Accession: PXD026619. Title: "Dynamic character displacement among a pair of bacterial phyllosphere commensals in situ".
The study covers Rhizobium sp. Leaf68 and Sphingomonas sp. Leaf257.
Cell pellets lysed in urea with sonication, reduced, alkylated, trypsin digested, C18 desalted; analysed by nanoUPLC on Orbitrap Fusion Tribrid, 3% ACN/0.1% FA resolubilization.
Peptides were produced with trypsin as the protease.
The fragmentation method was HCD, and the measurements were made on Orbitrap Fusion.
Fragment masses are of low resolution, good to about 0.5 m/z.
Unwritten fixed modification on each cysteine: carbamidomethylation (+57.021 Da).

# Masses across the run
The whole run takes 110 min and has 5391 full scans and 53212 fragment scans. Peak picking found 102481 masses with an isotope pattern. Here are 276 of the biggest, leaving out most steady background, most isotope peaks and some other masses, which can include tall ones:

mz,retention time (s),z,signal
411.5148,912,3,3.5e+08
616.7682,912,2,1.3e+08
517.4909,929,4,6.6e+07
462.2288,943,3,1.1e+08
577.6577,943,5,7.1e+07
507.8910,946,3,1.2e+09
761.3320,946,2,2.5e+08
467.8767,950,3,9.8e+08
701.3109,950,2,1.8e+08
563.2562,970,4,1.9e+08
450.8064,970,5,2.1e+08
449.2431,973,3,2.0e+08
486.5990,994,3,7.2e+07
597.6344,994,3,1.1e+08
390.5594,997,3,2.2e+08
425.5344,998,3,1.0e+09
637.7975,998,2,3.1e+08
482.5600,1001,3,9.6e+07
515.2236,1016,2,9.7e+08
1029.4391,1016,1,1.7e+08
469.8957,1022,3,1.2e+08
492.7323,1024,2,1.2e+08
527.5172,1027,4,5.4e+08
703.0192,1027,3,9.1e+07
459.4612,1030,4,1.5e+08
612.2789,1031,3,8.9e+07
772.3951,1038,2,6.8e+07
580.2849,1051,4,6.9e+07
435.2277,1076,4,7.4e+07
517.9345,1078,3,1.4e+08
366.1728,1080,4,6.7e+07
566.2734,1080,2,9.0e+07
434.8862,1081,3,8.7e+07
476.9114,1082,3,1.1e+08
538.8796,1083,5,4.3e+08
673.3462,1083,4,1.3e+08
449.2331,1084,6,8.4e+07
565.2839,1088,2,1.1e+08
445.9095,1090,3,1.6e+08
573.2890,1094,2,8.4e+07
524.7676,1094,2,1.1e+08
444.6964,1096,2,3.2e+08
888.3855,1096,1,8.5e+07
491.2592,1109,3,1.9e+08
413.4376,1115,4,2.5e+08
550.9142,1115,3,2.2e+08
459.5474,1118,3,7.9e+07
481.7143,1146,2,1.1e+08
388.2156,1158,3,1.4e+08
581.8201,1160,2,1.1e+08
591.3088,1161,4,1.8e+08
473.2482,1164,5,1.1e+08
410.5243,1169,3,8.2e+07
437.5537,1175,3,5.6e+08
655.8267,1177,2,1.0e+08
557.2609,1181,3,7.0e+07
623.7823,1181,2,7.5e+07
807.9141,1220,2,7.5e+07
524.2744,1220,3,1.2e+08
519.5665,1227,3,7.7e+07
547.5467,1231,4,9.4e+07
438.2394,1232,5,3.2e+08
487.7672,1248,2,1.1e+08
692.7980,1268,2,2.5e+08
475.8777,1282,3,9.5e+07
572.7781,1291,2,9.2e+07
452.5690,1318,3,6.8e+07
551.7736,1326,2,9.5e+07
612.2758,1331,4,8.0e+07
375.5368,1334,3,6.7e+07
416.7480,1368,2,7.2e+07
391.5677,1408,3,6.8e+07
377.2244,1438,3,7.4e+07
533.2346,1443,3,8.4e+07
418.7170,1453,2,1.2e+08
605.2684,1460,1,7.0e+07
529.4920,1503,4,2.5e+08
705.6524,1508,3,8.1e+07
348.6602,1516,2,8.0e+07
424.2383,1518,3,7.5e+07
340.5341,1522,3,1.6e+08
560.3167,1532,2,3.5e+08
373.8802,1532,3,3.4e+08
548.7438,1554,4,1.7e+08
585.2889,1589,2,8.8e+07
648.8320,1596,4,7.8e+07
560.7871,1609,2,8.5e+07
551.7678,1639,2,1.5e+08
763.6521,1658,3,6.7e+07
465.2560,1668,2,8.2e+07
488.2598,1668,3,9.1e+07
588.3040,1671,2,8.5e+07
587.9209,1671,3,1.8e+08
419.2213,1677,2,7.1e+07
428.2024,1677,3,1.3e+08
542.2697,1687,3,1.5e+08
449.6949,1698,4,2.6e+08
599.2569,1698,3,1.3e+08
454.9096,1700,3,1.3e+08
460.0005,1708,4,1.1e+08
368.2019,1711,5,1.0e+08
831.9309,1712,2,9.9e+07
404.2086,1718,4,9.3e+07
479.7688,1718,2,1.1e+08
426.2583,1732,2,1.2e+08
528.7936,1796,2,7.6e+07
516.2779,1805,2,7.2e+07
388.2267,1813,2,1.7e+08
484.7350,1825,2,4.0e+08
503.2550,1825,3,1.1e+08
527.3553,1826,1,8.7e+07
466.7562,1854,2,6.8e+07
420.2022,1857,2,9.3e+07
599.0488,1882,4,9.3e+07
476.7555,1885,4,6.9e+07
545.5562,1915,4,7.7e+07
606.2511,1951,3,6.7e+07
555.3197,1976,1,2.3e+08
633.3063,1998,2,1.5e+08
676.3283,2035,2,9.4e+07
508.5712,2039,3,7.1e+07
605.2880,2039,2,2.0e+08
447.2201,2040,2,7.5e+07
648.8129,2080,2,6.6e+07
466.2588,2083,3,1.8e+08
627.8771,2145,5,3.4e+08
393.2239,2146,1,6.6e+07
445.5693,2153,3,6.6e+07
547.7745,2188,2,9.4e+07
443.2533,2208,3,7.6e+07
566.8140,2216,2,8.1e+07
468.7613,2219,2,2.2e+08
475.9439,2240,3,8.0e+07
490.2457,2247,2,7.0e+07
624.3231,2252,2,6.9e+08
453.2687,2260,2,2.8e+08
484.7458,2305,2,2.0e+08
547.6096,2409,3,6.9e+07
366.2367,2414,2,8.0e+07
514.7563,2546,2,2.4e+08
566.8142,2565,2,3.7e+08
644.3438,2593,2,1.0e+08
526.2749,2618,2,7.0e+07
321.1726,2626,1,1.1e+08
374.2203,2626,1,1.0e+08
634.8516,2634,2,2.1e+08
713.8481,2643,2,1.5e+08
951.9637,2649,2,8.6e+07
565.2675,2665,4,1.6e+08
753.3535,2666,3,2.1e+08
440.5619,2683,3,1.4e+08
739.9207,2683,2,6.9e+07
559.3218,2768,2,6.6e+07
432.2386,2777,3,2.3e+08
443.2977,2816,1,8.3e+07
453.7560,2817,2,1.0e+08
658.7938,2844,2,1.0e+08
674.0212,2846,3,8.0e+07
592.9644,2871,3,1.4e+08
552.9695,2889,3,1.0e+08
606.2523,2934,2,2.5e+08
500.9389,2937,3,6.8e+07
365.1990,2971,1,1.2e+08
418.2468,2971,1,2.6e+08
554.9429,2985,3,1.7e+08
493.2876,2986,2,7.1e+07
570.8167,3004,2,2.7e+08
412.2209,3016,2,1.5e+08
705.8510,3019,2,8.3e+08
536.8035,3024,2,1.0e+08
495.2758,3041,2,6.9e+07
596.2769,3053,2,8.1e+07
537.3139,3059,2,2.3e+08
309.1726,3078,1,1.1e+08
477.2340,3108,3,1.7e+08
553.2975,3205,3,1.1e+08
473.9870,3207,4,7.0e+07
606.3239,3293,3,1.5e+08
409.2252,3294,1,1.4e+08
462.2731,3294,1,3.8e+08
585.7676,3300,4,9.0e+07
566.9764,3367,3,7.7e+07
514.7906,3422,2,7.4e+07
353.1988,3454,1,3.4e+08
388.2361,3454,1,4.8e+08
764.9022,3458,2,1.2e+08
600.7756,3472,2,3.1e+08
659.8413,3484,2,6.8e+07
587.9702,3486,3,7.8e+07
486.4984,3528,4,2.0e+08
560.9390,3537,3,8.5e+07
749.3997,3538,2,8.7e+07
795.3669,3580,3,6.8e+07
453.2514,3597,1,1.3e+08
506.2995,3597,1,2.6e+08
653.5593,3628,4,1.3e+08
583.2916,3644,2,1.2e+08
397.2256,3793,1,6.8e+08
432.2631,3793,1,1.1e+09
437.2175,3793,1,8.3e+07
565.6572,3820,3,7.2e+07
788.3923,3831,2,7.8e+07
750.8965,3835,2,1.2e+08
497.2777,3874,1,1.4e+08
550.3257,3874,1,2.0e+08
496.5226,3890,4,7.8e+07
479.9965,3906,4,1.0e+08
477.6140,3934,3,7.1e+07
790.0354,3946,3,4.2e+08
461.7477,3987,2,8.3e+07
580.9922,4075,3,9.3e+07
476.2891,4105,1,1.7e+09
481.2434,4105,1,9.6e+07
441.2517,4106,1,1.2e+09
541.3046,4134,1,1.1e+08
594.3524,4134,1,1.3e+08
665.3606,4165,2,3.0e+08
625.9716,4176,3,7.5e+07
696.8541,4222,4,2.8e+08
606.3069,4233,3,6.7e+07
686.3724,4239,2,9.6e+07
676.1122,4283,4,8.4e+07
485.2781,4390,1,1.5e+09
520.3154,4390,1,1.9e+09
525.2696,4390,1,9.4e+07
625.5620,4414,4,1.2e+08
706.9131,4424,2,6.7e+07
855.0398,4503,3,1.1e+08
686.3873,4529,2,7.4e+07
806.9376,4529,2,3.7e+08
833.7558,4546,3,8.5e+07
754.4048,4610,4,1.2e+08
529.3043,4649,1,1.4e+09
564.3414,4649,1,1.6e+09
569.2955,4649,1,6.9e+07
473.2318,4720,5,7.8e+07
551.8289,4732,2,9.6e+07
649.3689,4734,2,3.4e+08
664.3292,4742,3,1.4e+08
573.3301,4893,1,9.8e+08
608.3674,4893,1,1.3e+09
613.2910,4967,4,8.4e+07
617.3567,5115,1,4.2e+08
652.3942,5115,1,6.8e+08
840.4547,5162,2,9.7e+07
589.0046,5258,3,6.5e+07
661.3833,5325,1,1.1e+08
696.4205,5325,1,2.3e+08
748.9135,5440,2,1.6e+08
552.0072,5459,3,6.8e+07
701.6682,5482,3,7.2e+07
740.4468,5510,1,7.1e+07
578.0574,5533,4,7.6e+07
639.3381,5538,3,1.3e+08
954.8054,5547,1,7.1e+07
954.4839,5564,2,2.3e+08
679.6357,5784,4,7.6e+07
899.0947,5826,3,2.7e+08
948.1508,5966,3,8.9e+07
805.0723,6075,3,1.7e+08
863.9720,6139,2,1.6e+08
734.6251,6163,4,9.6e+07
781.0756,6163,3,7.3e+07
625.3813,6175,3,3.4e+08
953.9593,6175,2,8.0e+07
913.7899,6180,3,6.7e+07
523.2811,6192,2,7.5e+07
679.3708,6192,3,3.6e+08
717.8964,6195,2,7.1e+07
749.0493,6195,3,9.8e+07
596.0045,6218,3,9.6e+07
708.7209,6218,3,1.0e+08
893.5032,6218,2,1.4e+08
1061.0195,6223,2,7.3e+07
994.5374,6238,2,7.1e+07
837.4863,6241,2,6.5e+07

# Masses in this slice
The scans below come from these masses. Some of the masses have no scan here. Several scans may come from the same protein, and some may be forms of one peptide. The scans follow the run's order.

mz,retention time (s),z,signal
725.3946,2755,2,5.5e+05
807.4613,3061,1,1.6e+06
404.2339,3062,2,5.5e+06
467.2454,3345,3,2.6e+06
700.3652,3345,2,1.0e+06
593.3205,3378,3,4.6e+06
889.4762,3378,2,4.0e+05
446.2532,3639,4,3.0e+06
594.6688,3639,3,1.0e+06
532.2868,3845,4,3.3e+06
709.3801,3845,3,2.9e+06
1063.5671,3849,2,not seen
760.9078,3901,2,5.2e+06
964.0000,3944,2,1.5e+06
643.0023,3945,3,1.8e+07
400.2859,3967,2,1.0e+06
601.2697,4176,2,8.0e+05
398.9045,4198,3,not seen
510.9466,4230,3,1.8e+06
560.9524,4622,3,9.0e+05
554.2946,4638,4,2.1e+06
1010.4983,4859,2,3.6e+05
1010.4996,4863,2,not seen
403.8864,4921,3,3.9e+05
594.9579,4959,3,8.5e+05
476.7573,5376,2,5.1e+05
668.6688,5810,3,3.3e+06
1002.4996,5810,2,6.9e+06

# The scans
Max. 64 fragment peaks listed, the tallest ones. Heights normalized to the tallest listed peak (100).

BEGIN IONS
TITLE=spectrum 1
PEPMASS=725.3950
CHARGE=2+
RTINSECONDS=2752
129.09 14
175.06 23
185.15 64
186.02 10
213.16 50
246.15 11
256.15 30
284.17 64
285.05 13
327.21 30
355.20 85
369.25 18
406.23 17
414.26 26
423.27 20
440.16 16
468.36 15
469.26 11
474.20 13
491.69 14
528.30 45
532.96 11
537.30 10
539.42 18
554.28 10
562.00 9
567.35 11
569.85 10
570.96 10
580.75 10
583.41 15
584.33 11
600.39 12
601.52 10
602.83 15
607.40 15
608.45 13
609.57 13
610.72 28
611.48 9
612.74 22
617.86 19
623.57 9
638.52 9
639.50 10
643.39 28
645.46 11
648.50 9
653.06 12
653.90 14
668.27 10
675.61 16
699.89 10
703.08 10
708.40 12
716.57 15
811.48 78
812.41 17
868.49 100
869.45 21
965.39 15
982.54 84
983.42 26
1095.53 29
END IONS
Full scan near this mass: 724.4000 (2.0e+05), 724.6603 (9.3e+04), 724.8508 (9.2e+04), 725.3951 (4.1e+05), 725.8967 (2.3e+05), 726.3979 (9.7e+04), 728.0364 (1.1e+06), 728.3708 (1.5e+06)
Peptide call: VIAALNGPADNPAAR
Certainty: 99%
Protein: TIGR03087 family PEP-CTERM/XrtA system glycosyltransferase (N4G62_10955, A0ABU5LS21, Sphingomonas sanguinis)
What each peak is:
868.49: y9
355.20: b4
982.54: y10
811.48: y8
185.15: a2
284.17: b3
213.16: b2
528.30: y5
327.21: a4
256.15: a3
1095.53: y11
643.39: y6
983.42: y10 13C
414.26: y4
175.06: y1
869.45: y9 13C
406.23: y8^2
812.41: y8 13C
468.36: b5
716.57: parent-H2O^2
246.15: y2
639.50: b7

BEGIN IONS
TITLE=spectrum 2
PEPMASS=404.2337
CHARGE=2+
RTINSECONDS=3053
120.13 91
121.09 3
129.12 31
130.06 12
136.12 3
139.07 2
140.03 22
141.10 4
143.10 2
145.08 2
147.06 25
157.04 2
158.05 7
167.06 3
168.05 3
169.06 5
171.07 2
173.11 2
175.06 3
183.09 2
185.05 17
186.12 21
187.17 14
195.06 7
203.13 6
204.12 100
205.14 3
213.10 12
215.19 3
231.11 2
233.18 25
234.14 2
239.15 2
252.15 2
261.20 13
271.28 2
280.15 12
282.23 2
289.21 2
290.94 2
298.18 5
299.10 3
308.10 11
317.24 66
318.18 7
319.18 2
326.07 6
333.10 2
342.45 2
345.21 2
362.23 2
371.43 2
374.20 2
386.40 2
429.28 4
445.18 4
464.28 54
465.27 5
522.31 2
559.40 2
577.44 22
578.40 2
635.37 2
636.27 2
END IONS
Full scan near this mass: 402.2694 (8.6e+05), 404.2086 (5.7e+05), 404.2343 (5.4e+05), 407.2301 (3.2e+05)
Peptide call: ETLFLGK
Certainty: 99%
Protein: ATP-dependent Clp protease proteolytic subunit (HKX05_14780, A0A7Y7QVY6, Sphingomonas sanguinis)
What each peak is:
204.12: y2
120.13: immonium F
317.24: y3
464.28: y4
129.12: y1-H2O
147.06: y1
577.44: y5
186.12: y2-H2O
213.10: b2-H2O
203.13: a2
326.07: b3-H2O
465.27: y4 13C
578.40: y5 13C
289.21: y5^2

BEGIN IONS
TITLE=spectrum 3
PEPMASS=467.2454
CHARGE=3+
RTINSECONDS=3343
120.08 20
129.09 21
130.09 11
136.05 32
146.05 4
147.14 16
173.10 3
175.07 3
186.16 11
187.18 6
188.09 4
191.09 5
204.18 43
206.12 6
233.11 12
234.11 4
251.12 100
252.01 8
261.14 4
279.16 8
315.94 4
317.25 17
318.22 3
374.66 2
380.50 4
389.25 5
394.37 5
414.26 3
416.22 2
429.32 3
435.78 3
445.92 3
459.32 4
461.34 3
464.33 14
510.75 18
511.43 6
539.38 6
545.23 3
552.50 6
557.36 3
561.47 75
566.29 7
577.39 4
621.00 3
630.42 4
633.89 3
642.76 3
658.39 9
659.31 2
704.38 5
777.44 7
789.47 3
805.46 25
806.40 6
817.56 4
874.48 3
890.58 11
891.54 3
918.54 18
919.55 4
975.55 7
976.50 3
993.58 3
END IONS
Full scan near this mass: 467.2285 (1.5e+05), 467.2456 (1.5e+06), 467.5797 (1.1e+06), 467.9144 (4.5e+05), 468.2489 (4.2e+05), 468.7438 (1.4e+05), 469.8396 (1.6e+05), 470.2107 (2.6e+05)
Against scan 2, the neutral mass is about 592.26 Da heavier. The peaks in common include that scan's y1, y2, y3, y4 and y5.
Peptide call: DYTGRETLFLGK
Certainty: 98%
Protein: ATP-dependent Clp protease proteolytic subunit (HKX05_14780, A0A7Y7QVY6, Sphingomonas sanguinis)
What each peak is:
251.12: a2
561.47: y10^2
204.18: y2
136.05: immonium Y
805.46: b7-H2O
129.09: y1-H2O
120.08: immonium F
510.75: y9^2
918.54: b8-H2O
317.25: y3
147.14: y1
464.33: y4
233.11: y4^2
186.16: y2-H2O
279.16: b2
919.55: b8-H2O 13C
261.14: b2-H2O
577.39: y5
789.47: y7-H2O

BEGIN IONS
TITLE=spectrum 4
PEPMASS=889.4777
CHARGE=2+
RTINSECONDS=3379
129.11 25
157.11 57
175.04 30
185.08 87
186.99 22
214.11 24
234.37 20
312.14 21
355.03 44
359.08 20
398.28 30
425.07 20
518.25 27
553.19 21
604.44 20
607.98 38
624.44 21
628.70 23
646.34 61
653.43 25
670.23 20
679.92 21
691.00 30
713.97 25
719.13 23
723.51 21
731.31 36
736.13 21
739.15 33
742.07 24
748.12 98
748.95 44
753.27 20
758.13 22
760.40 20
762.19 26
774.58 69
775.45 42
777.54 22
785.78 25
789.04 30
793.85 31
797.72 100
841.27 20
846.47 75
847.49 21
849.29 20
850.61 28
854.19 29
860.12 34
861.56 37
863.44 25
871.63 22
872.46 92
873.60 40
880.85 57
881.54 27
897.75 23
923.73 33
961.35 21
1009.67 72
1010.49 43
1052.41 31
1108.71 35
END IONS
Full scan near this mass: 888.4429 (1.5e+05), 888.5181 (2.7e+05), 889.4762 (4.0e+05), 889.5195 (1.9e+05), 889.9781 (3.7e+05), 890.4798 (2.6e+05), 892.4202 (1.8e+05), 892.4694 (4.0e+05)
Peptide call: AIVNGSQVSFETLREK
Certainty: 90%
Protein: ATP-dependent Clp protease proteolytic subunit (HKX05_14780, A0A7Y7QVY6, Sphingomonas sanguinis)
What each peak is:
797.72: y14^2
748.12: y13^2
185.08: b2
1009.67: y8
646.34: y5
157.11: a2
880.85: parent-H2O^2
1010.49: y8 13C
1108.71: y9
691.00: y12^2
398.28: b4
854.19: y15^2
653.43: b7-NH3
129.11: y1-H2O
670.23: b7

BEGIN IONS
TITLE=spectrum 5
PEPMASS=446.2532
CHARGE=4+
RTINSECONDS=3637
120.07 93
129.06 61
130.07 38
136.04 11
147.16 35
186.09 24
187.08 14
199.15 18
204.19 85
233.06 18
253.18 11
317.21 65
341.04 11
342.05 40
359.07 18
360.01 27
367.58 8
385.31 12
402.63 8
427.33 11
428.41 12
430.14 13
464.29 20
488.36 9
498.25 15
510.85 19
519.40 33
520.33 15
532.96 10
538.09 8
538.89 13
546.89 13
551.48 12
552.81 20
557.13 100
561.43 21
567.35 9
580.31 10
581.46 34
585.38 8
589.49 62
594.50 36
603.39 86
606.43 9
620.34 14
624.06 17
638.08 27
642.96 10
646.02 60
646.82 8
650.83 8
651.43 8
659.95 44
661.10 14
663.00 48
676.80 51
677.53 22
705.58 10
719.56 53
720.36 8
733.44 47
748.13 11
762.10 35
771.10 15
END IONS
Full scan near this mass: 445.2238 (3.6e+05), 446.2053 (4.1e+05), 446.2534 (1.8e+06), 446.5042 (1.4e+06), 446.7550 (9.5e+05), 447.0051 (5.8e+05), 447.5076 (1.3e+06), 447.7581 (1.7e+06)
Compared with scan 3, the neutral mass is about 382.27 Da heavier. The peaks in common include scan 3's y1, y2, y3, y4, y9^2 and y10^2.
Peptide call: LLRDYTGRETLFLGK
Certainty: 99%
Protein: ATP-dependent Clp protease proteolytic subunit (HKX05_14780, A0A7Y7QVY6, Sphingomonas sanguinis)
What each peak is:
557.13: y14^3
120.07: immonium F
603.39: b10^2
204.19: y2
317.21: y3
129.06: y1-H2O
733.44: b12^2
659.95: b11^2
147.16: y1
519.40: y13^3
186.09: y2-H2O
561.43: y10^2
464.29: y4
510.85: y9^2
199.15: a2
498.25: b4
136.04: immonium Y
642.96: y11^2
488.36: b8^2
650.83: b11-H2O^2

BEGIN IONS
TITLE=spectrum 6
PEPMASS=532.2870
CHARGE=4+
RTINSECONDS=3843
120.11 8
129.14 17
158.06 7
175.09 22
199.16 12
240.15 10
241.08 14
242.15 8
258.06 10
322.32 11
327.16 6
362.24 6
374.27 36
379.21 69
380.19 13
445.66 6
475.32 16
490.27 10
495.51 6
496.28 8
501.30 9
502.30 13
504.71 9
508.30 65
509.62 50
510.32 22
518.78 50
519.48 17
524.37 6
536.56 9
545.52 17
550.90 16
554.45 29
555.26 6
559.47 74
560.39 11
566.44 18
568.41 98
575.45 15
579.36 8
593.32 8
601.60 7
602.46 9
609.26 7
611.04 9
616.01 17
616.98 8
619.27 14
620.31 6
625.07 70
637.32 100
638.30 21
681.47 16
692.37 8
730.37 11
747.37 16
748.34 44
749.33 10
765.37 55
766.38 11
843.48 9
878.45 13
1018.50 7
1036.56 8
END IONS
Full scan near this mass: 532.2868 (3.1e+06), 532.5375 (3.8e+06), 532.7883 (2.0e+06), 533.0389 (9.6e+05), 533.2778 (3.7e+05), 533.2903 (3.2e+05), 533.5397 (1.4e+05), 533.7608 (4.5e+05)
Peptide call: AKLHEIEQSVLIQEEGFR
Certainty: 99%
Protein: ATP-dependent Clp protease proteolytic subunit (HKX05_14780, A0A7Y7QVY6, Sphingomonas sanguinis)
What each peak is:
637.32: y5
568.41: b10^2
559.47: b10-H2O^2
625.07: b11^2
379.21: y3
508.30: y4
765.37: y6
518.78: b9^2
748.34: y6-NH3
175.09: y1
638.30: y5 13C
616.01: b11-H2O^2
747.37: y6-H2O
681.47: b12^2
475.32: b8^2
619.27: y5-H2O
380.19: y3 13C
878.45: y7
322.32: y2
766.38: y6 13C
749.33: y6-NH3 13C
490.27: y4-H2O
120.11: immonium F
1036.56: b9
579.36: b5
692.37: b6
496.28: y8^2
1018.50: b9-H2O
158.06: y1-NH3
362.24: y3-NH3

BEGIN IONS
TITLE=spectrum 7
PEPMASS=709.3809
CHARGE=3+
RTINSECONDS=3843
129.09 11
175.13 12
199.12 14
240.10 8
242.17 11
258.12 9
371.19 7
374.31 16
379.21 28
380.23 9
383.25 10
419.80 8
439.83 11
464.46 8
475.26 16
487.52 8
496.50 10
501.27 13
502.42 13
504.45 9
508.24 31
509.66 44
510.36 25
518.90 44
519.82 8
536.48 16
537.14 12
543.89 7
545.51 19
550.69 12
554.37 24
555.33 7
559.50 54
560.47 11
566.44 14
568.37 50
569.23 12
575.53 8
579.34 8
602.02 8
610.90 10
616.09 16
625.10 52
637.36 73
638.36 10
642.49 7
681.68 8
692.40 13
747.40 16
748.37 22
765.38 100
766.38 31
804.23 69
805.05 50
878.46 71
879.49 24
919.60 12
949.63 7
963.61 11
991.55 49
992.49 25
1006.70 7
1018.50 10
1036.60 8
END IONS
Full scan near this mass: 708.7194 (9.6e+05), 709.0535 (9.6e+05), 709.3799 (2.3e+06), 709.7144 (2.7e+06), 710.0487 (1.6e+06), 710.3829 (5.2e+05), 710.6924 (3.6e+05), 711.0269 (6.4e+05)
The same neutral mass as scan 6, in a different charge state and at about the same time. The peaks in common include that scan's b12^2, y1, y3, y4, y5, y6, y7 and y8^2.
Peptide call: AKLHEIEQSVLIQEEGFR
Certainty: 99%
Protein: ATP-dependent Clp protease proteolytic subunit (HKX05_14780, A0A7Y7QVY6, Sphingomonas sanguinis)
What each peak is:
765.38: y6
637.36: y5
878.46: y7
559.50: b10-H2O^2
625.10: b11^2
568.37: b10^2
991.55: y8
518.90: b9^2
766.38: y6 13C
508.24: y4
379.21: y3
992.49: y8 13C
879.49: y7 13C
748.37: y6-NH3
747.40: y6-H2O
616.09: b11-H2O^2
475.26: b8^2
692.40: b6
175.13: y1
439.83: y7^2
496.50: y8^2
638.36: y5 13C
383.25: y6^2
380.23: y3 13C
579.34: b5
681.68: b12^2
1036.60: b9
949.63: b8

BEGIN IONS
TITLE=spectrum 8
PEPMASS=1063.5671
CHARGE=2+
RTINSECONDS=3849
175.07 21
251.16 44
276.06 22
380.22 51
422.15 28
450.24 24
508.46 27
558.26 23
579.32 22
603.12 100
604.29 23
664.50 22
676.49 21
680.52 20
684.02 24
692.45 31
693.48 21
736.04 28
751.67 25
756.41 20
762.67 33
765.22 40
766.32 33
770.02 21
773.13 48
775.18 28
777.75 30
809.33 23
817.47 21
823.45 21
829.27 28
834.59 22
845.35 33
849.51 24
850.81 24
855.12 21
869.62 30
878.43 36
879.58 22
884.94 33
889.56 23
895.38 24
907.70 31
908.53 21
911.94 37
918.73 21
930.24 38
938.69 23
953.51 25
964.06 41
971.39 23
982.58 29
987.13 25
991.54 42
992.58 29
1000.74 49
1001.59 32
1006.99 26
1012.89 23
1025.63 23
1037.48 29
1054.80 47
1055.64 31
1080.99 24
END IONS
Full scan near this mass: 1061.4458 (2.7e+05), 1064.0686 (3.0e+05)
The same neutral mass as scan 6, at another charge and at about the same time. The peaks in common include that scan's b5, b6, y1, y4, y6 and y7.
Peptide call: AKLHEIEQSVLIQEEGFR
Certainty: 99%
Protein: ATP-dependent Clp protease proteolytic subunit (HKX05_14780, A0A7Y7QVY6, Sphingomonas sanguinis)
What each peak is:
1054.80: parent-H2O^2
991.54: y8
964.06: y16^2
765.22: y6
878.43: y7
907.70: y15^2
692.45: b6
992.58: y8 13C
422.15: a4
508.46: y4
450.24: b4
579.32: b5
879.58: y7 13C
664.50: a6
175.07: y1

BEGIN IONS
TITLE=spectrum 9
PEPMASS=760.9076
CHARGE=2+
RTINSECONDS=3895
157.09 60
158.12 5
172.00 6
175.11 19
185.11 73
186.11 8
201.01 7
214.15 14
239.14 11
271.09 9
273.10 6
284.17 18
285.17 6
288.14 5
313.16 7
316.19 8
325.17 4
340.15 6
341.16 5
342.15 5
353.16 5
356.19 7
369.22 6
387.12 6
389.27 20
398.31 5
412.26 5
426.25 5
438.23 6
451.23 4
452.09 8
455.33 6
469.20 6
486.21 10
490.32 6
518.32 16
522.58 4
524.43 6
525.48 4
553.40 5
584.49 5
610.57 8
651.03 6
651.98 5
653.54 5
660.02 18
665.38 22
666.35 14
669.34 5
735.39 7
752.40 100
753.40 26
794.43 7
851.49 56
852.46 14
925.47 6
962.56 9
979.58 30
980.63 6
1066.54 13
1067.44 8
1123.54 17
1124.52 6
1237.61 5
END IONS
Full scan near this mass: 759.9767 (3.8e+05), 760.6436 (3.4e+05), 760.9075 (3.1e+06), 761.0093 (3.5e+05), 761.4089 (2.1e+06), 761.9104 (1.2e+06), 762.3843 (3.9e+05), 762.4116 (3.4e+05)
Compared with scan 4, the neutral mass is about 257.14 Da lighter. Recurring here: scan 4's b2 and b4. Moved by the same mass: scan 4's y5 to 389.27 (y3 here), y9 to 851.49 (y7 here).
Peptide call: AIVNGSQVSFETLR
Certainty: 99%
Protein: ATP-dependent Clp protease proteolytic subunit (HKX05_14780, A0A7Y7QVY6, Sphingomonas sanguinis)
What each peak is:
185.11: b2
157.09: a2 or y1-H2O
851.49: y7
979.58: y8
665.38: y5
389.27: y3
175.11: y1
660.02: y12-H2O^2
284.17: b3
1123.54: y10
518.32: y4
852.46: y7 13C
1066.54: y9
962.56: y8-NH3
271.09: y2-NH3
1067.44: y9 13C
735.39: y6-NH3
455.33: b5
438.23: b5-NH3
524.43: b6-H2O
490.32: y8^2
980.63: y8 13C
1124.52: y10 13C
288.14: y2
426.25: y7^2
398.31: b4
1237.61: y11

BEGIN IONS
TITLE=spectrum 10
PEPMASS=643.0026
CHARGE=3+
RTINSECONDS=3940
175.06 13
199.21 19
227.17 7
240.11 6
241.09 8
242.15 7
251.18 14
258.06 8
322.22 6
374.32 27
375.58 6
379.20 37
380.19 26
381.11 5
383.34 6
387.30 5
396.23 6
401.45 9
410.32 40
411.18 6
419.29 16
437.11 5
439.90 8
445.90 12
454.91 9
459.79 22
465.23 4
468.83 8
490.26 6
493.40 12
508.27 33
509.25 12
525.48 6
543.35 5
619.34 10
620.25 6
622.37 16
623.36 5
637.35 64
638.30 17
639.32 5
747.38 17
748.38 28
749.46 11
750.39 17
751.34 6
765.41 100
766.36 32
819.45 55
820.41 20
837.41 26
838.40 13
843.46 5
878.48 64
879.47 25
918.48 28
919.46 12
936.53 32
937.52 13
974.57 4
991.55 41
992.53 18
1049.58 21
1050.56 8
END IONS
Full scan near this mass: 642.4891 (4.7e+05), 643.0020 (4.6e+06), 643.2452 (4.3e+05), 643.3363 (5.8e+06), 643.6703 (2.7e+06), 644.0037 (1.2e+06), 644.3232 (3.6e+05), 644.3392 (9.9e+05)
Relative to scan 6, the neutral mass is about 199.13 Da lighter. Recurring here: scan 6's y1, y2, y3, y4, y5, y6 and y7. Shifted by that mass, divided by the ion's charge: that scan's b6 to 493.40 (b4 here), b9 to 837.41 (b7 here), b9^2 to 419.29 (b7^2 here), b10^2 to 468.83 (b8^2 here), b11^2 to 525.48 (b9^2 here).
Peptide call: LHEIEQSVLIQEEGFR
Certainty: 99%
Protein: ATP-dependent Clp protease proteolytic subunit (HKX05_14780, A0A7Y7QVY6, Sphingomonas sanguinis)
What each peak is:
765.41: y6
637.35: y5
878.48: y7
819.45: b7-H2O
991.55: y8
379.20: y3
508.27: y4
766.36: y6 13C
936.53: b8
748.38: y6-NH3
918.48: b8-H2O
837.41: b7
879.47: y7 13C
459.79: b8-H2O^2
1049.58: b9
992.53: y8 13C
750.39: b6
747.38: y6-H2O
638.30: y5 13C
622.37: b5
419.29: b7^2
251.18: b2
937.52: b8 13C
175.06: y1
838.40: b7 13C
919.46: b8-H2O 13C
493.40: b4
509.25: y4 13C
749.46: y6-NH3 13C
619.34: y5-H2O
1050.56: b9 13C
468.83: b8^2
439.90: y7^2
525.48: b9^2
490.26: y4-H2O
383.34: y6^2
751.34: b6 13C
322.22: y2
623.36: b5 13C
974.57: y8-NH3

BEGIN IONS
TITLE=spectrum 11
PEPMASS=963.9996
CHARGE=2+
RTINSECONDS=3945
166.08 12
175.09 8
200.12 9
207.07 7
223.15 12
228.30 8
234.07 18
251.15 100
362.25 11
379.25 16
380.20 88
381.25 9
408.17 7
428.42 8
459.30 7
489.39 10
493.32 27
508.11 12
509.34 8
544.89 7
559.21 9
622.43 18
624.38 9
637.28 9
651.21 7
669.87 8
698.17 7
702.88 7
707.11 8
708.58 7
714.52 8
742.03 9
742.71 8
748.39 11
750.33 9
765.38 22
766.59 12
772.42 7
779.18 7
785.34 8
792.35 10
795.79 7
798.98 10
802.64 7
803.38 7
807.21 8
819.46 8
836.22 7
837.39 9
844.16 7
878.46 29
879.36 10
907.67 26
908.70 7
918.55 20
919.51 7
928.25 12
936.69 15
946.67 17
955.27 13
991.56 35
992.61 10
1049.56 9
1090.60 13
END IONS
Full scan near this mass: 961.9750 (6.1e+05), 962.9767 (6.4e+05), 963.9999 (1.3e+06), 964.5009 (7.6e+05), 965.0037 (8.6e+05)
The same neutral mass as scan 10, in a different charge state and at about the same time. The peaks in common include that scan's b7, b9, y1, y3, y5, y6, y7 and y8.
Peptide call: LHEIEQSVLIQEEGFR
Certainty: 99%
Protein: ATP-dependent Clp protease proteolytic subunit (HKX05_14780, A0A7Y7QVY6, Sphingomonas sanguinis)
What each peak is:
251.15: b2
380.20: b3
991.56: y8
878.46: y7
493.32: b4
907.67: y15^2
765.38: y6
918.55: b8-H2O
622.43: b5
379.25: y3
955.27: parent-H2O^2
1090.60: y9
223.15: a2
748.39: y6-NH3
362.25: b3-H2O or y3-NH3
992.61: y8 13C
879.36: y7 13C
637.28: y5
837.39: b7
1049.56: b9
750.33: b6
381.25: b3 13C
175.09: y1
819.46: b7-H2O

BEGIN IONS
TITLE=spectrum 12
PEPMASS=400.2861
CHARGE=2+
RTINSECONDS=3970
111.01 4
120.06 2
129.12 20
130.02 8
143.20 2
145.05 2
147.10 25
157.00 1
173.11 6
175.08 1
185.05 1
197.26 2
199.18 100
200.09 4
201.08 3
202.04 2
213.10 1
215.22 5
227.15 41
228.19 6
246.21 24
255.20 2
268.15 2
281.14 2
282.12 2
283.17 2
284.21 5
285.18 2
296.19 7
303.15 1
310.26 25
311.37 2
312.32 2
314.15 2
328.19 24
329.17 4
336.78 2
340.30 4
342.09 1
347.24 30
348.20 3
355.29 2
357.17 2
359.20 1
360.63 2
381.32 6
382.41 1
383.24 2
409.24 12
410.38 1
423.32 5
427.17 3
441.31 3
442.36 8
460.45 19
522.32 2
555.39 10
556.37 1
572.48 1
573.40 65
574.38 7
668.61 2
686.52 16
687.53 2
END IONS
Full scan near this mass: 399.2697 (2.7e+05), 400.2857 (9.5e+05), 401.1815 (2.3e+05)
Peptide call: IILLTVK
Certainty: 95%
Protein: Probable potassium transport system protein Kup (kup, A0ABU5LVE8, Sphingomonas sanguinis)
What each peak is:
199.18: a2
573.40: y5
227.15: b2
347.24: y3
147.10: y1
246.21: y2
129.12: y1-H2O
460.45: y4
686.52: y6
555.39: y5-H2O
442.36: y4-H2O
574.38: y5 13C
340.30: b3
687.53: y6 13C

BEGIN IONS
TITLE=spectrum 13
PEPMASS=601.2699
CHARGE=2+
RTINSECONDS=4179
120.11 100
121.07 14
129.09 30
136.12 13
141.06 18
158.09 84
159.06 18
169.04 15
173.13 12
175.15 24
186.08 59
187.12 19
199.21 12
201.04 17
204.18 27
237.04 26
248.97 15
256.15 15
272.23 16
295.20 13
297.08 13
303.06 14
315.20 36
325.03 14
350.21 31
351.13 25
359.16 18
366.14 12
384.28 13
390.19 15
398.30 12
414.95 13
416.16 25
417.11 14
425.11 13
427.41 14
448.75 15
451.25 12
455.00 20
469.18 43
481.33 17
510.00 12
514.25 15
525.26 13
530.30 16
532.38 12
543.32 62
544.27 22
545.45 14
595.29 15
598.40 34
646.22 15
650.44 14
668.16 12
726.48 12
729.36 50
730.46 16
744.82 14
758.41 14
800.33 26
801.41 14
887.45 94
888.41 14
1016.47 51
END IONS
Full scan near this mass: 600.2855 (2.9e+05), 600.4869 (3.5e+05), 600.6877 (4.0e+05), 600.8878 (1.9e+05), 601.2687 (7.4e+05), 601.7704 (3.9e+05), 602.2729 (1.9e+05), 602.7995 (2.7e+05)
Peptide call: NAESAMEFFR
Certainty: 99%
Protein: Probable potassium transport system protein Kup (kup, A0ABU5LVE8, Sphingomonas sanguinis)
What each peak is:
120.11: immonium F
887.45: y7
158.09: a2
186.08: b2
1016.47: y8
729.36: y5
469.18: y3
315.20: b3
598.40: y4
800.33: y6
175.15: y1
730.46: y5 13C
169.04: b2-NH3
801.41: y6 13C
888.41: y7 13C
297.08: b3-H2O
451.25: y3-H2O

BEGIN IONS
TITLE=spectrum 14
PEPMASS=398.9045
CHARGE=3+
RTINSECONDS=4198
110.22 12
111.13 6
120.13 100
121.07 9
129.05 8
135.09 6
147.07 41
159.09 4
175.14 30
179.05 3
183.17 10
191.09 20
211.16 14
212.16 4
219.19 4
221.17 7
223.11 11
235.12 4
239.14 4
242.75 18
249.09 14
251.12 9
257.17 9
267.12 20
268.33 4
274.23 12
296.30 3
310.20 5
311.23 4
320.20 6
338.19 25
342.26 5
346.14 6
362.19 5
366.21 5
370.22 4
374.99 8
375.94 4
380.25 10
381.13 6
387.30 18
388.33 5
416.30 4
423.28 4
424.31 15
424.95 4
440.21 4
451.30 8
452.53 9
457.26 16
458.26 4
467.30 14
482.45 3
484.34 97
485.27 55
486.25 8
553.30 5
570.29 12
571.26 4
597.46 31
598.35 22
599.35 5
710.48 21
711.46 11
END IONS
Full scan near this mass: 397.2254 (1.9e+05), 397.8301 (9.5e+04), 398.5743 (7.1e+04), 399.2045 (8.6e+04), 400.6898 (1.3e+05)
Peptide call: FAEHILPLVR
Certainty: 99%
Protein: TIGR03087 family PEP-CTERM/XrtA system glycosyltransferase (N4G62_10955, A0ABU5LS21, Sphingomonas sanguinis)
What each peak is:
120.13: immonium F
484.34: y4
597.46: y5
175.14: y1
710.48: y6
191.09: a2
387.30: y3
242.75: y4^2
457.26: a4
424.31: y7^2
467.30: y4-NH3 or b4-H2O
274.23: y2
452.53: b8-H2O^2
257.17: y2-NH3
320.20: a3
388.33: y3 13C
219.19: b2

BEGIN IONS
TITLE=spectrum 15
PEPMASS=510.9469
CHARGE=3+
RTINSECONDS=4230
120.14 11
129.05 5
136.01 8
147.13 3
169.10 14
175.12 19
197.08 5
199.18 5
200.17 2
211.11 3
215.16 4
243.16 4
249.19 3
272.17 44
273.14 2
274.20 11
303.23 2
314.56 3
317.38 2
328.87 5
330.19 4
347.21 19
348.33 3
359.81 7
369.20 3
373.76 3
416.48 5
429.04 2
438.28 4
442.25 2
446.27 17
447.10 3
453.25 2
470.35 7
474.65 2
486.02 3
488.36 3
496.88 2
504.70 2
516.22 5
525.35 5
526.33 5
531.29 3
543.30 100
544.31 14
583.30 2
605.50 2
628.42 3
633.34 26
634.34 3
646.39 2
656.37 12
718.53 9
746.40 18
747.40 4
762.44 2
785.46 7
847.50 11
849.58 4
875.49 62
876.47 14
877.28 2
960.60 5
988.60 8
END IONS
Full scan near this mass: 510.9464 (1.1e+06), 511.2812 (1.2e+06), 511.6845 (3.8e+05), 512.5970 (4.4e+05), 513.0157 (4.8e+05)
Peptide call: ARLEYLELPVGDR
Certainty: 99%
Protein: VOC family protein (N4G62_06650, A0ABU5LPP1, Sphingomonas sanguinis)
What each peak is:
543.30: y5
875.49: b7
272.17: y5^2 or y2-H2O
633.34: b5
347.21: y3
175.12: y1
746.40: b6
446.27: y4
544.31: y5 13C
876.47: b7 13C
656.37: y6
847.50: a7
988.60: b8
136.01: immonium Y
470.35: b4
785.46: y7
525.35: y5-H2O
328.87: y6^2
747.40: b6 13C
438.28: b7^2
330.19: y3-NH3
373.76: b6^2
447.10: y4 13C
531.29: y9^2
634.34: b5 13C
211.11: b2-NH3
453.25: b4-NH3

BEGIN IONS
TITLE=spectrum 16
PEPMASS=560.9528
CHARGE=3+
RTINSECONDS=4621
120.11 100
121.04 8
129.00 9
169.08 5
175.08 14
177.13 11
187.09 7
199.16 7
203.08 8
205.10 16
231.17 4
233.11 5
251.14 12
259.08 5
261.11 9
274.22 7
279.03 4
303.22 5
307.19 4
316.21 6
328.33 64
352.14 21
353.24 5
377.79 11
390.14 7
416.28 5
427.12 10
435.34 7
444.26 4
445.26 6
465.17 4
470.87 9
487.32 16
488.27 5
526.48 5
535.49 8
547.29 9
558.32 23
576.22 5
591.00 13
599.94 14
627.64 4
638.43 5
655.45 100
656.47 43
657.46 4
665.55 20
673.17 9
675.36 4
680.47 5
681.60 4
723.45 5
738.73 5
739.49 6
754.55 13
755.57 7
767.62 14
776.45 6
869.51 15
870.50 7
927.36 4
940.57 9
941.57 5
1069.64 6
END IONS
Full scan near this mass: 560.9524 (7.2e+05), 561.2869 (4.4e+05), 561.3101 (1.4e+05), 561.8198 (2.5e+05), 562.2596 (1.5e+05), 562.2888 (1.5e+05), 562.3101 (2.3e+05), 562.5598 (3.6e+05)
Peptide call: FGFMEEADVPAALKR
Certainty: 99%
Protein: Probable potassium transport system protein Kup (kup, A0ABU5LVE8, Sphingomonas sanguinis)
What each peak is:
655.45: y6
120.11: immonium F
328.33: y6^2
656.47: y6 13C
558.32: y5
352.14: b3
665.55: y12^2
487.32: y4
205.10: b2
869.51: y8
599.94: y11^2
767.62: y14^2
175.08: y1
754.55: y7
591.00: y11-H2O^2
377.79: y7^2
177.13: a2
940.57: y9
470.87: y9^2
535.49: y10^2
755.57: y7 13C
870.50: y8 13C
435.34: y8^2
187.09: b2-H2O
1069.64: y10
488.27: y4 13C
941.57: y9 13C
416.28: y3
353.24: b3 13C
303.22: y2
638.43: y6-NH3
465.17: b4-H2O
927.36: b8

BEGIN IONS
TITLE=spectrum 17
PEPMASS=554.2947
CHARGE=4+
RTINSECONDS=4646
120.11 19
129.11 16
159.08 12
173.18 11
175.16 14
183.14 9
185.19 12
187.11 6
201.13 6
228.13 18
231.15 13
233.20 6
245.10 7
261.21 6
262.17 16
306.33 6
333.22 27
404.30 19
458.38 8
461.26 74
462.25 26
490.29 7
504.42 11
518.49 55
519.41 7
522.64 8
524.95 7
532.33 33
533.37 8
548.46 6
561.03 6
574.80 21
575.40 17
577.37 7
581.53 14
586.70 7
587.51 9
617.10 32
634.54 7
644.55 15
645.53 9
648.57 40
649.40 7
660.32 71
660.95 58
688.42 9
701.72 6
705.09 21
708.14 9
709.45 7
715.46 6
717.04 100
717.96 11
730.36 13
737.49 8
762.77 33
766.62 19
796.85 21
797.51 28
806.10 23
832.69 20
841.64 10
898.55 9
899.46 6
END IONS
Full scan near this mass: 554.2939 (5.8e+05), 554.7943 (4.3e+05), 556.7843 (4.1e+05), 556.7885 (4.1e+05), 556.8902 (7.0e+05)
Peptide call: LREGTMPIHIFIDSAAGAASR via the M+1 peak
Certainty: 99%
Protein: Probable potassium transport system protein Kup (kup, A0ABU5LVE8, Sphingomonas sanguinis)
What each peak is:
461.26: y5
518.49: b9^2
648.57: b11^2
532.33: y6
762.77: b13^2
333.22: y3
462.25: y5 13C
806.10: b14^2
574.80: b10^2
705.09: b12^2
832.69: b15-H2O^2
404.30: y4
120.11: immonium F
262.17: y2
175.16: y1
231.15: y5^2
841.64: b15^2
898.55: b8
688.42: b6
245.10: y2-NH3
586.70: y17^3
899.46: b8 13C

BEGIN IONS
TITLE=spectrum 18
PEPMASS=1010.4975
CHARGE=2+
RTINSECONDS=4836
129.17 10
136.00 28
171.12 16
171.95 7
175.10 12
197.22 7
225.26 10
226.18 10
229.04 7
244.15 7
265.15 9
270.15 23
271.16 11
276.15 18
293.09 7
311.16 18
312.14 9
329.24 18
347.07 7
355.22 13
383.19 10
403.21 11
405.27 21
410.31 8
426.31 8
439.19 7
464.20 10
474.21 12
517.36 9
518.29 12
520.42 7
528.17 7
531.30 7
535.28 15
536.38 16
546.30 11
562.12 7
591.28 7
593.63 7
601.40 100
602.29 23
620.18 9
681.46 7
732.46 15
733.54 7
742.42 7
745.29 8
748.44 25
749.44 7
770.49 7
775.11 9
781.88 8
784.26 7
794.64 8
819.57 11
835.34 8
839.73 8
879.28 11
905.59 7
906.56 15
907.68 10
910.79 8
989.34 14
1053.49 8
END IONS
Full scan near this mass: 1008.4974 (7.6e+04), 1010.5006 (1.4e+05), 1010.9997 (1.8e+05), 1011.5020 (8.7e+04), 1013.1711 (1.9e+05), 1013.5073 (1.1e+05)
Peptide call: VAVYSAGATFM[Oxidation]SAFPVETR
Certainty: 99%
Protein: ATP-dependent Clp protease proteolytic subunit (HKX05_14780, A0A7Y7QVY6, Sphingomonas sanguinis)
What each peak is:
601.40: y5
136.00: immonium Y
748.44: y6
602.29: y5 13C
270.15: b3
405.27: y3
276.15: y2
171.12: b2
906.56: y8
175.10: y1
819.57: y7
907.68: y8 13C
1053.49: y9
794.64: y15^2
749.44: y6 13C
591.28: b6
520.42: b5

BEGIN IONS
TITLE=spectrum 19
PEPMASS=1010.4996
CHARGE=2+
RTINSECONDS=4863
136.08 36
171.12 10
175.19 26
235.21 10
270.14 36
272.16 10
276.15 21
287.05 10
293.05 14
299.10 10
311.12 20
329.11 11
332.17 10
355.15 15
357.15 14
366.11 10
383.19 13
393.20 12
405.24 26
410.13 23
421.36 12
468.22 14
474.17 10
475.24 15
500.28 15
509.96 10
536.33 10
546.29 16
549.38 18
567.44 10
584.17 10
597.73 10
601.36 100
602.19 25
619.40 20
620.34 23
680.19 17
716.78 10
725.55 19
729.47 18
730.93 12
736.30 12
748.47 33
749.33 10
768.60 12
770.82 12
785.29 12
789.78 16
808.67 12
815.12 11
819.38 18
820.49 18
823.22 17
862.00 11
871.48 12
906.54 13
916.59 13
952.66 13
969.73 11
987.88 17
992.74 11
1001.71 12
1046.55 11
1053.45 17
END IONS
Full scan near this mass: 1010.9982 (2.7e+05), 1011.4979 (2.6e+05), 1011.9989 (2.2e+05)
The same precursor as scan 18 and at about the same time. Shared peaks include that scan's y1, y2, y3, y5, y6, y7, y8 and y9.
Peptide call: VAVYSAGATFM[Oxidation]SAFPVETR
Certainty: 99%
Protein: ATP-dependent Clp protease proteolytic subunit (HKX05_14780, A0A7Y7QVY6, Sphingomonas sanguinis)
What each peak is:
601.36: y5
270.14: b3
136.08: immonium Y
748.47: y6
405.24: y3
175.19: y1
602.19: y5 13C
620.34: a7
276.15: y2
819.38: y7
1053.45: y9
906.54: y8
1001.71: parent-H2O^2
749.33: y6 13C
171.12: b2

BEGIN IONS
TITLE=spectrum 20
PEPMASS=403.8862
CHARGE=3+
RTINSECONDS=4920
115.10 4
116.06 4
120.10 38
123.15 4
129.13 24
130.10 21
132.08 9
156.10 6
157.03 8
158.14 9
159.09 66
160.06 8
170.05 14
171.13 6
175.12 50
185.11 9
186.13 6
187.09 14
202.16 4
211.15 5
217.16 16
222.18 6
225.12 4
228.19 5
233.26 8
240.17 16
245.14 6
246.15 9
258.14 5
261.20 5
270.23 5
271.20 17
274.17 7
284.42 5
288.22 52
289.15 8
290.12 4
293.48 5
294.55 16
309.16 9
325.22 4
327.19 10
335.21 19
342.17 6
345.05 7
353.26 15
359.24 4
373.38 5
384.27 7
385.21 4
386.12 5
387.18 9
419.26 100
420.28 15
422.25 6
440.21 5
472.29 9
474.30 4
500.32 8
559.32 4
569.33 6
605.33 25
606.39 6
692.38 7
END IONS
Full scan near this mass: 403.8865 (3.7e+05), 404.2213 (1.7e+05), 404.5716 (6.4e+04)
Peptide call: EKLFSWMLR
Certainty: 98%
Protein: Probable potassium transport system protein Kup (kup, A0ABU5LVE8, Sphingomonas sanguinis)
What each peak is:
419.26: y3
159.09: immonium W
288.22: y2
175.12: y1
120.10: immonium F
605.33: y4 or b5
271.20: y2-NH3
240.17: b2-H2O
353.26: b3-H2O
158.14: y1-NH3
387.18: b6-H2O^2
500.32: b4-H2O
692.38: y5
270.23: y2-H2O
258.14: b2

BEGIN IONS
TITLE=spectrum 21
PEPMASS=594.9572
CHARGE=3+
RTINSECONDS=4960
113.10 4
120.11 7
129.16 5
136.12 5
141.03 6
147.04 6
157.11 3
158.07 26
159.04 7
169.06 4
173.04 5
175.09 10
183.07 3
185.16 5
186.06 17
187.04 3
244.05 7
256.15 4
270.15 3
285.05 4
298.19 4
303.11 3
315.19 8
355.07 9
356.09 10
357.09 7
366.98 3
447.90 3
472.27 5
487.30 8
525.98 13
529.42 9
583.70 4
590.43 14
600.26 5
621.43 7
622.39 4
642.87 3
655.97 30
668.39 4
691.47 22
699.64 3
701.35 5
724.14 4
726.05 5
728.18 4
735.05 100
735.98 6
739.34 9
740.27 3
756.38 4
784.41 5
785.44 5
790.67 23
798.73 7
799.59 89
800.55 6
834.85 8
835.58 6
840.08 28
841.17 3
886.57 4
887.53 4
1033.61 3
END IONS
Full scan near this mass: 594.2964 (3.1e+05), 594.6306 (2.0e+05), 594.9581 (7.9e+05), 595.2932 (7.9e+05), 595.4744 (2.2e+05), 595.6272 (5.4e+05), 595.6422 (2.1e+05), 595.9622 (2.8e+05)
Against scan 13, this peptide measures about 581.32 Da heavier. The peaks in common include scan 13's b2, b3 and y1.
Peptide call: NAESAMEFFRLPTNR
Certainty: 99%
Protein: Probable potassium transport system protein Kup (kup, A0ABU5LVE8, Sphingomonas sanguinis)
What each peak is:
735.05: y12^2
799.59: y13^2
655.97: y10^2
158.07: a2 or y1-NH3
790.67: y13-H2O^2
691.47: y11^2
186.06: b2
590.43: y9^2
525.98: y8^2
175.09: y1
487.30: y4
834.85: y14^2
315.19: b3
120.11: immonium F
600.26: y5
169.06: b2-NH3
298.19: b3-NH3
756.38: y6
157.11: y1-H2O

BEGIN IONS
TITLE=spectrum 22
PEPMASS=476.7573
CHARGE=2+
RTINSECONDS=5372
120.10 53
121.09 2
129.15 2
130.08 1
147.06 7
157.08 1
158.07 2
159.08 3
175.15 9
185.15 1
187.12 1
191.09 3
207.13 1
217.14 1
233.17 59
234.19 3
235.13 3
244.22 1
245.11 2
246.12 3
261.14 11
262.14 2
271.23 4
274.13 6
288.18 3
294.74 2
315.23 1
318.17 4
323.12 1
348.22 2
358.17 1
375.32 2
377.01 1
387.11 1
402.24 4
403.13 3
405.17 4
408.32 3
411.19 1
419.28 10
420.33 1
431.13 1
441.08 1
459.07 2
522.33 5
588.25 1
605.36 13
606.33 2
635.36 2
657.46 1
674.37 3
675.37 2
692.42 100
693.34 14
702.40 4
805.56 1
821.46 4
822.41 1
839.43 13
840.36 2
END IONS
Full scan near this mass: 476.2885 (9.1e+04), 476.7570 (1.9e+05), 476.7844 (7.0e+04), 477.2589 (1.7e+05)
Compared with scan 20, this peptide measures about 257.14 Da lighter. The peaks in common include scan 20's y1, y2, y3 and y5.
Peptide call: LFSWMLR
Certainty: 98%
Protein: Probable potassium transport system protein Kup (kup, A0ABU5LVE8, Sphingomonas sanguinis)
What each peak is:
692.42: y5
233.17: a2
120.10: immonium F
693.34: y5 13C
605.36: y4
839.43: y6
261.14: b2
419.28: y3
175.15: y1
821.46: y6-H2O
402.24: y3-NH3
271.23: y2-NH3
288.18: y2
674.37: y5-H2O
159.08: immonium W
840.36: y6 13C
606.33: y4 13C
420.33: y3 13C

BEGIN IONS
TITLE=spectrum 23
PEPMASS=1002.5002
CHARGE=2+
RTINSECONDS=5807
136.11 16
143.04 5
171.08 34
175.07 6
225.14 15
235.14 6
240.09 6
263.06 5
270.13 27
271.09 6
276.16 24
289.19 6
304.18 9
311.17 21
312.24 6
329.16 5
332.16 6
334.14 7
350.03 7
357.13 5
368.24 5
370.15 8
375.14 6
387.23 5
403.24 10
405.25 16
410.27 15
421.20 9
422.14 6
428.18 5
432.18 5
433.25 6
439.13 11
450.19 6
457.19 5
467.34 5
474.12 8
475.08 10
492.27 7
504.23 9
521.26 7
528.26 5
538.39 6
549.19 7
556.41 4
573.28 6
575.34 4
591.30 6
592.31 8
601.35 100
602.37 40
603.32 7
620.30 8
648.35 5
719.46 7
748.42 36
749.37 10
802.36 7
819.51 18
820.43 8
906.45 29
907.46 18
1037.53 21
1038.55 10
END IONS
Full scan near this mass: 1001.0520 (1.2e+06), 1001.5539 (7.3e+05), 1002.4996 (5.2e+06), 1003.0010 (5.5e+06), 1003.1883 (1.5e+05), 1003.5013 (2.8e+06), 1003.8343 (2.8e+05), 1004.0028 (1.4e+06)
Against scan 18, the neutral mass is about 15.99 Da lighter. Shared peaks include scan 18's b6, y1, y2, y3, y5, y6, y7 and y8. Moved by the same mass: scan 18's y9 to 1037.53.
Peptide call: VAVYSAGATFMSAFPVETR
Certainty: 99%
Protein: ATP-dependent Clp protease proteolytic subunit (HKX05_14780, A0A7Y7QVY6, Sphingomonas sanguinis)
What each peak is:
601.35: y5
602.37: y5 13C
748.42: y6
171.08: b2
906.45: y8
270.13: b3
276.16: y2
1037.53: y9
907.46: y8 13C
819.51: y7
405.25: y3
136.11: immonium Y
749.37: y6 13C
1038.55: y9 13C
504.23: y4
820.43: b9
620.30: a7
492.27: a5
719.46: b8
175.07: y1
591.30: b6
573.28: b6-H2O
433.25: b4
387.23: y3-H2O
143.04: a2
648.35: b7

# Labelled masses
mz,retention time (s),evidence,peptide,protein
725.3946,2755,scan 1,VIAALNGPADNPAAR,TIGR03087 family PEP-CTERM/XrtA system glycosyltransferase (A0ABU5LS21)
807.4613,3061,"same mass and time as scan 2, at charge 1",ETLFLGK,ATP-dependent Clp protease proteolytic subunit (A0A7Y7QVY6)
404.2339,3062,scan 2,ETLFLGK,ATP-dependent Clp protease proteolytic subunit (A0A7Y7QVY6)
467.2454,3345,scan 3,DYTGRETLFLGK,ATP-dependent Clp protease proteolytic subunit (A0A7Y7QVY6)
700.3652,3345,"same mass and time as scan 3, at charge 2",DYTGRETLFLGK,ATP-dependent Clp protease proteolytic subunit (A0A7Y7QVY6)
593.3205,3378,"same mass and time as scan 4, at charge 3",AIVNGSQVSFETLREK,ATP-dependent Clp protease proteolytic subunit (A0A7Y7QVY6)
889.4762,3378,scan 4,AIVNGSQVSFETLREK,ATP-dependent Clp protease proteolytic subunit (A0A7Y7QVY6)
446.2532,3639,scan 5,LLRDYTGRETLFLGK,ATP-dependent Clp protease proteolytic subunit (A0A7Y7QVY6)
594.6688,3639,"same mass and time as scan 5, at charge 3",LLRDYTGRETLFLGK,ATP-dependent Clp protease proteolytic subunit (A0A7Y7QVY6)
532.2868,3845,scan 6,AKLHEIEQSVLIQEEGFR,ATP-dependent Clp protease proteolytic subunit (A0A7Y7QVY6)
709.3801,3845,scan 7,AKLHEIEQSVLIQEEGFR,ATP-dependent Clp protease proteolytic subunit (A0A7Y7QVY6)
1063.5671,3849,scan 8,AKLHEIEQSVLIQEEGFR,ATP-dependent Clp protease proteolytic subunit (A0A7Y7QVY6)
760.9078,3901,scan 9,AIVNGSQVSFETLR,ATP-dependent Clp protease proteolytic subunit (A0A7Y7QVY6)
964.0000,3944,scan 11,LHEIEQSVLIQEEGFR,ATP-dependent Clp protease proteolytic subunit (A0A7Y7QVY6)
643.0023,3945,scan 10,LHEIEQSVLIQEEGFR,ATP-dependent Clp protease proteolytic subunit (A0A7Y7QVY6)
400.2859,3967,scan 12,IILLTVK,kup
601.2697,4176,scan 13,NAESAMEFFR,kup
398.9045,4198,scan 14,FAEHILPLVR,TIGR03087 family PEP-CTERM/XrtA system glycosyltransferase (A0ABU5LS21)
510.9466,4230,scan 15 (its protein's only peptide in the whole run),ARLEYLELPVGDR,VOC family protein (A0ABU5LPP1) (rests on one peptide)
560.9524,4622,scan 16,FGFMEEADVPAALKR,kup
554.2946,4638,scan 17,LREGTMPIHIFIDSAAGAASR via the M+1 peak,kup
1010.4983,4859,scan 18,VAVYSAGATFM[Oxidation]SAFPVETR,ATP-dependent Clp protease proteolytic subunit (A0A7Y7QVY6)
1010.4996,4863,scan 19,VAVYSAGATFM[Oxidation]SAFPVETR,ATP-dependent Clp protease proteolytic subunit (A0A7Y7QVY6)
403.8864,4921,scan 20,EKLFSWMLR,kup
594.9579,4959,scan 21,NAESAMEFFRLPTNR,kup
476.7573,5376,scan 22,LFSWMLR,kup
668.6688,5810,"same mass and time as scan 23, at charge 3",VAVYSAGATFMSAFPVETR,ATP-dependent Clp protease proteolytic subunit (A0A7Y7QVY6)
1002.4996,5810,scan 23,VAVYSAGATFMSAFPVETR,ATP-dependent Clp protease proteolytic subunit (A0A7Y7QVY6)

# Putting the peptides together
- Scans 1 and 14: 2 peptides of TIGR03087 family PEP-CTERM/XrtA system glycosyltransferase (N4G62_10955, A0ABU5LS21, Sphingomonas sanguinis). These scans cover residues 239-248 and 347-361 of its 386 residues.
- Scans 2, 3, 4, 5, 6, 7, 8, 9, 10, 11, 18, 19 and 23: 8 peptides of ATP-dependent Clp protease proteolytic subunit (HKX05_14780, A0A7Y7QVY6, Sphingomonas sanguinis). These scans cover residues 69-102 and 136-169 of its 191 residues.
- Scans 12, 13, 16, 17, 20, 21 and 22: 7 peptides of Probable potassium transport system protein Kup (kup, A0ABU5LVE8, Sphingomonas sanguinis). These scans cover residues 496-516, 549-555, 584-598 and 633-656 of its 666 residues.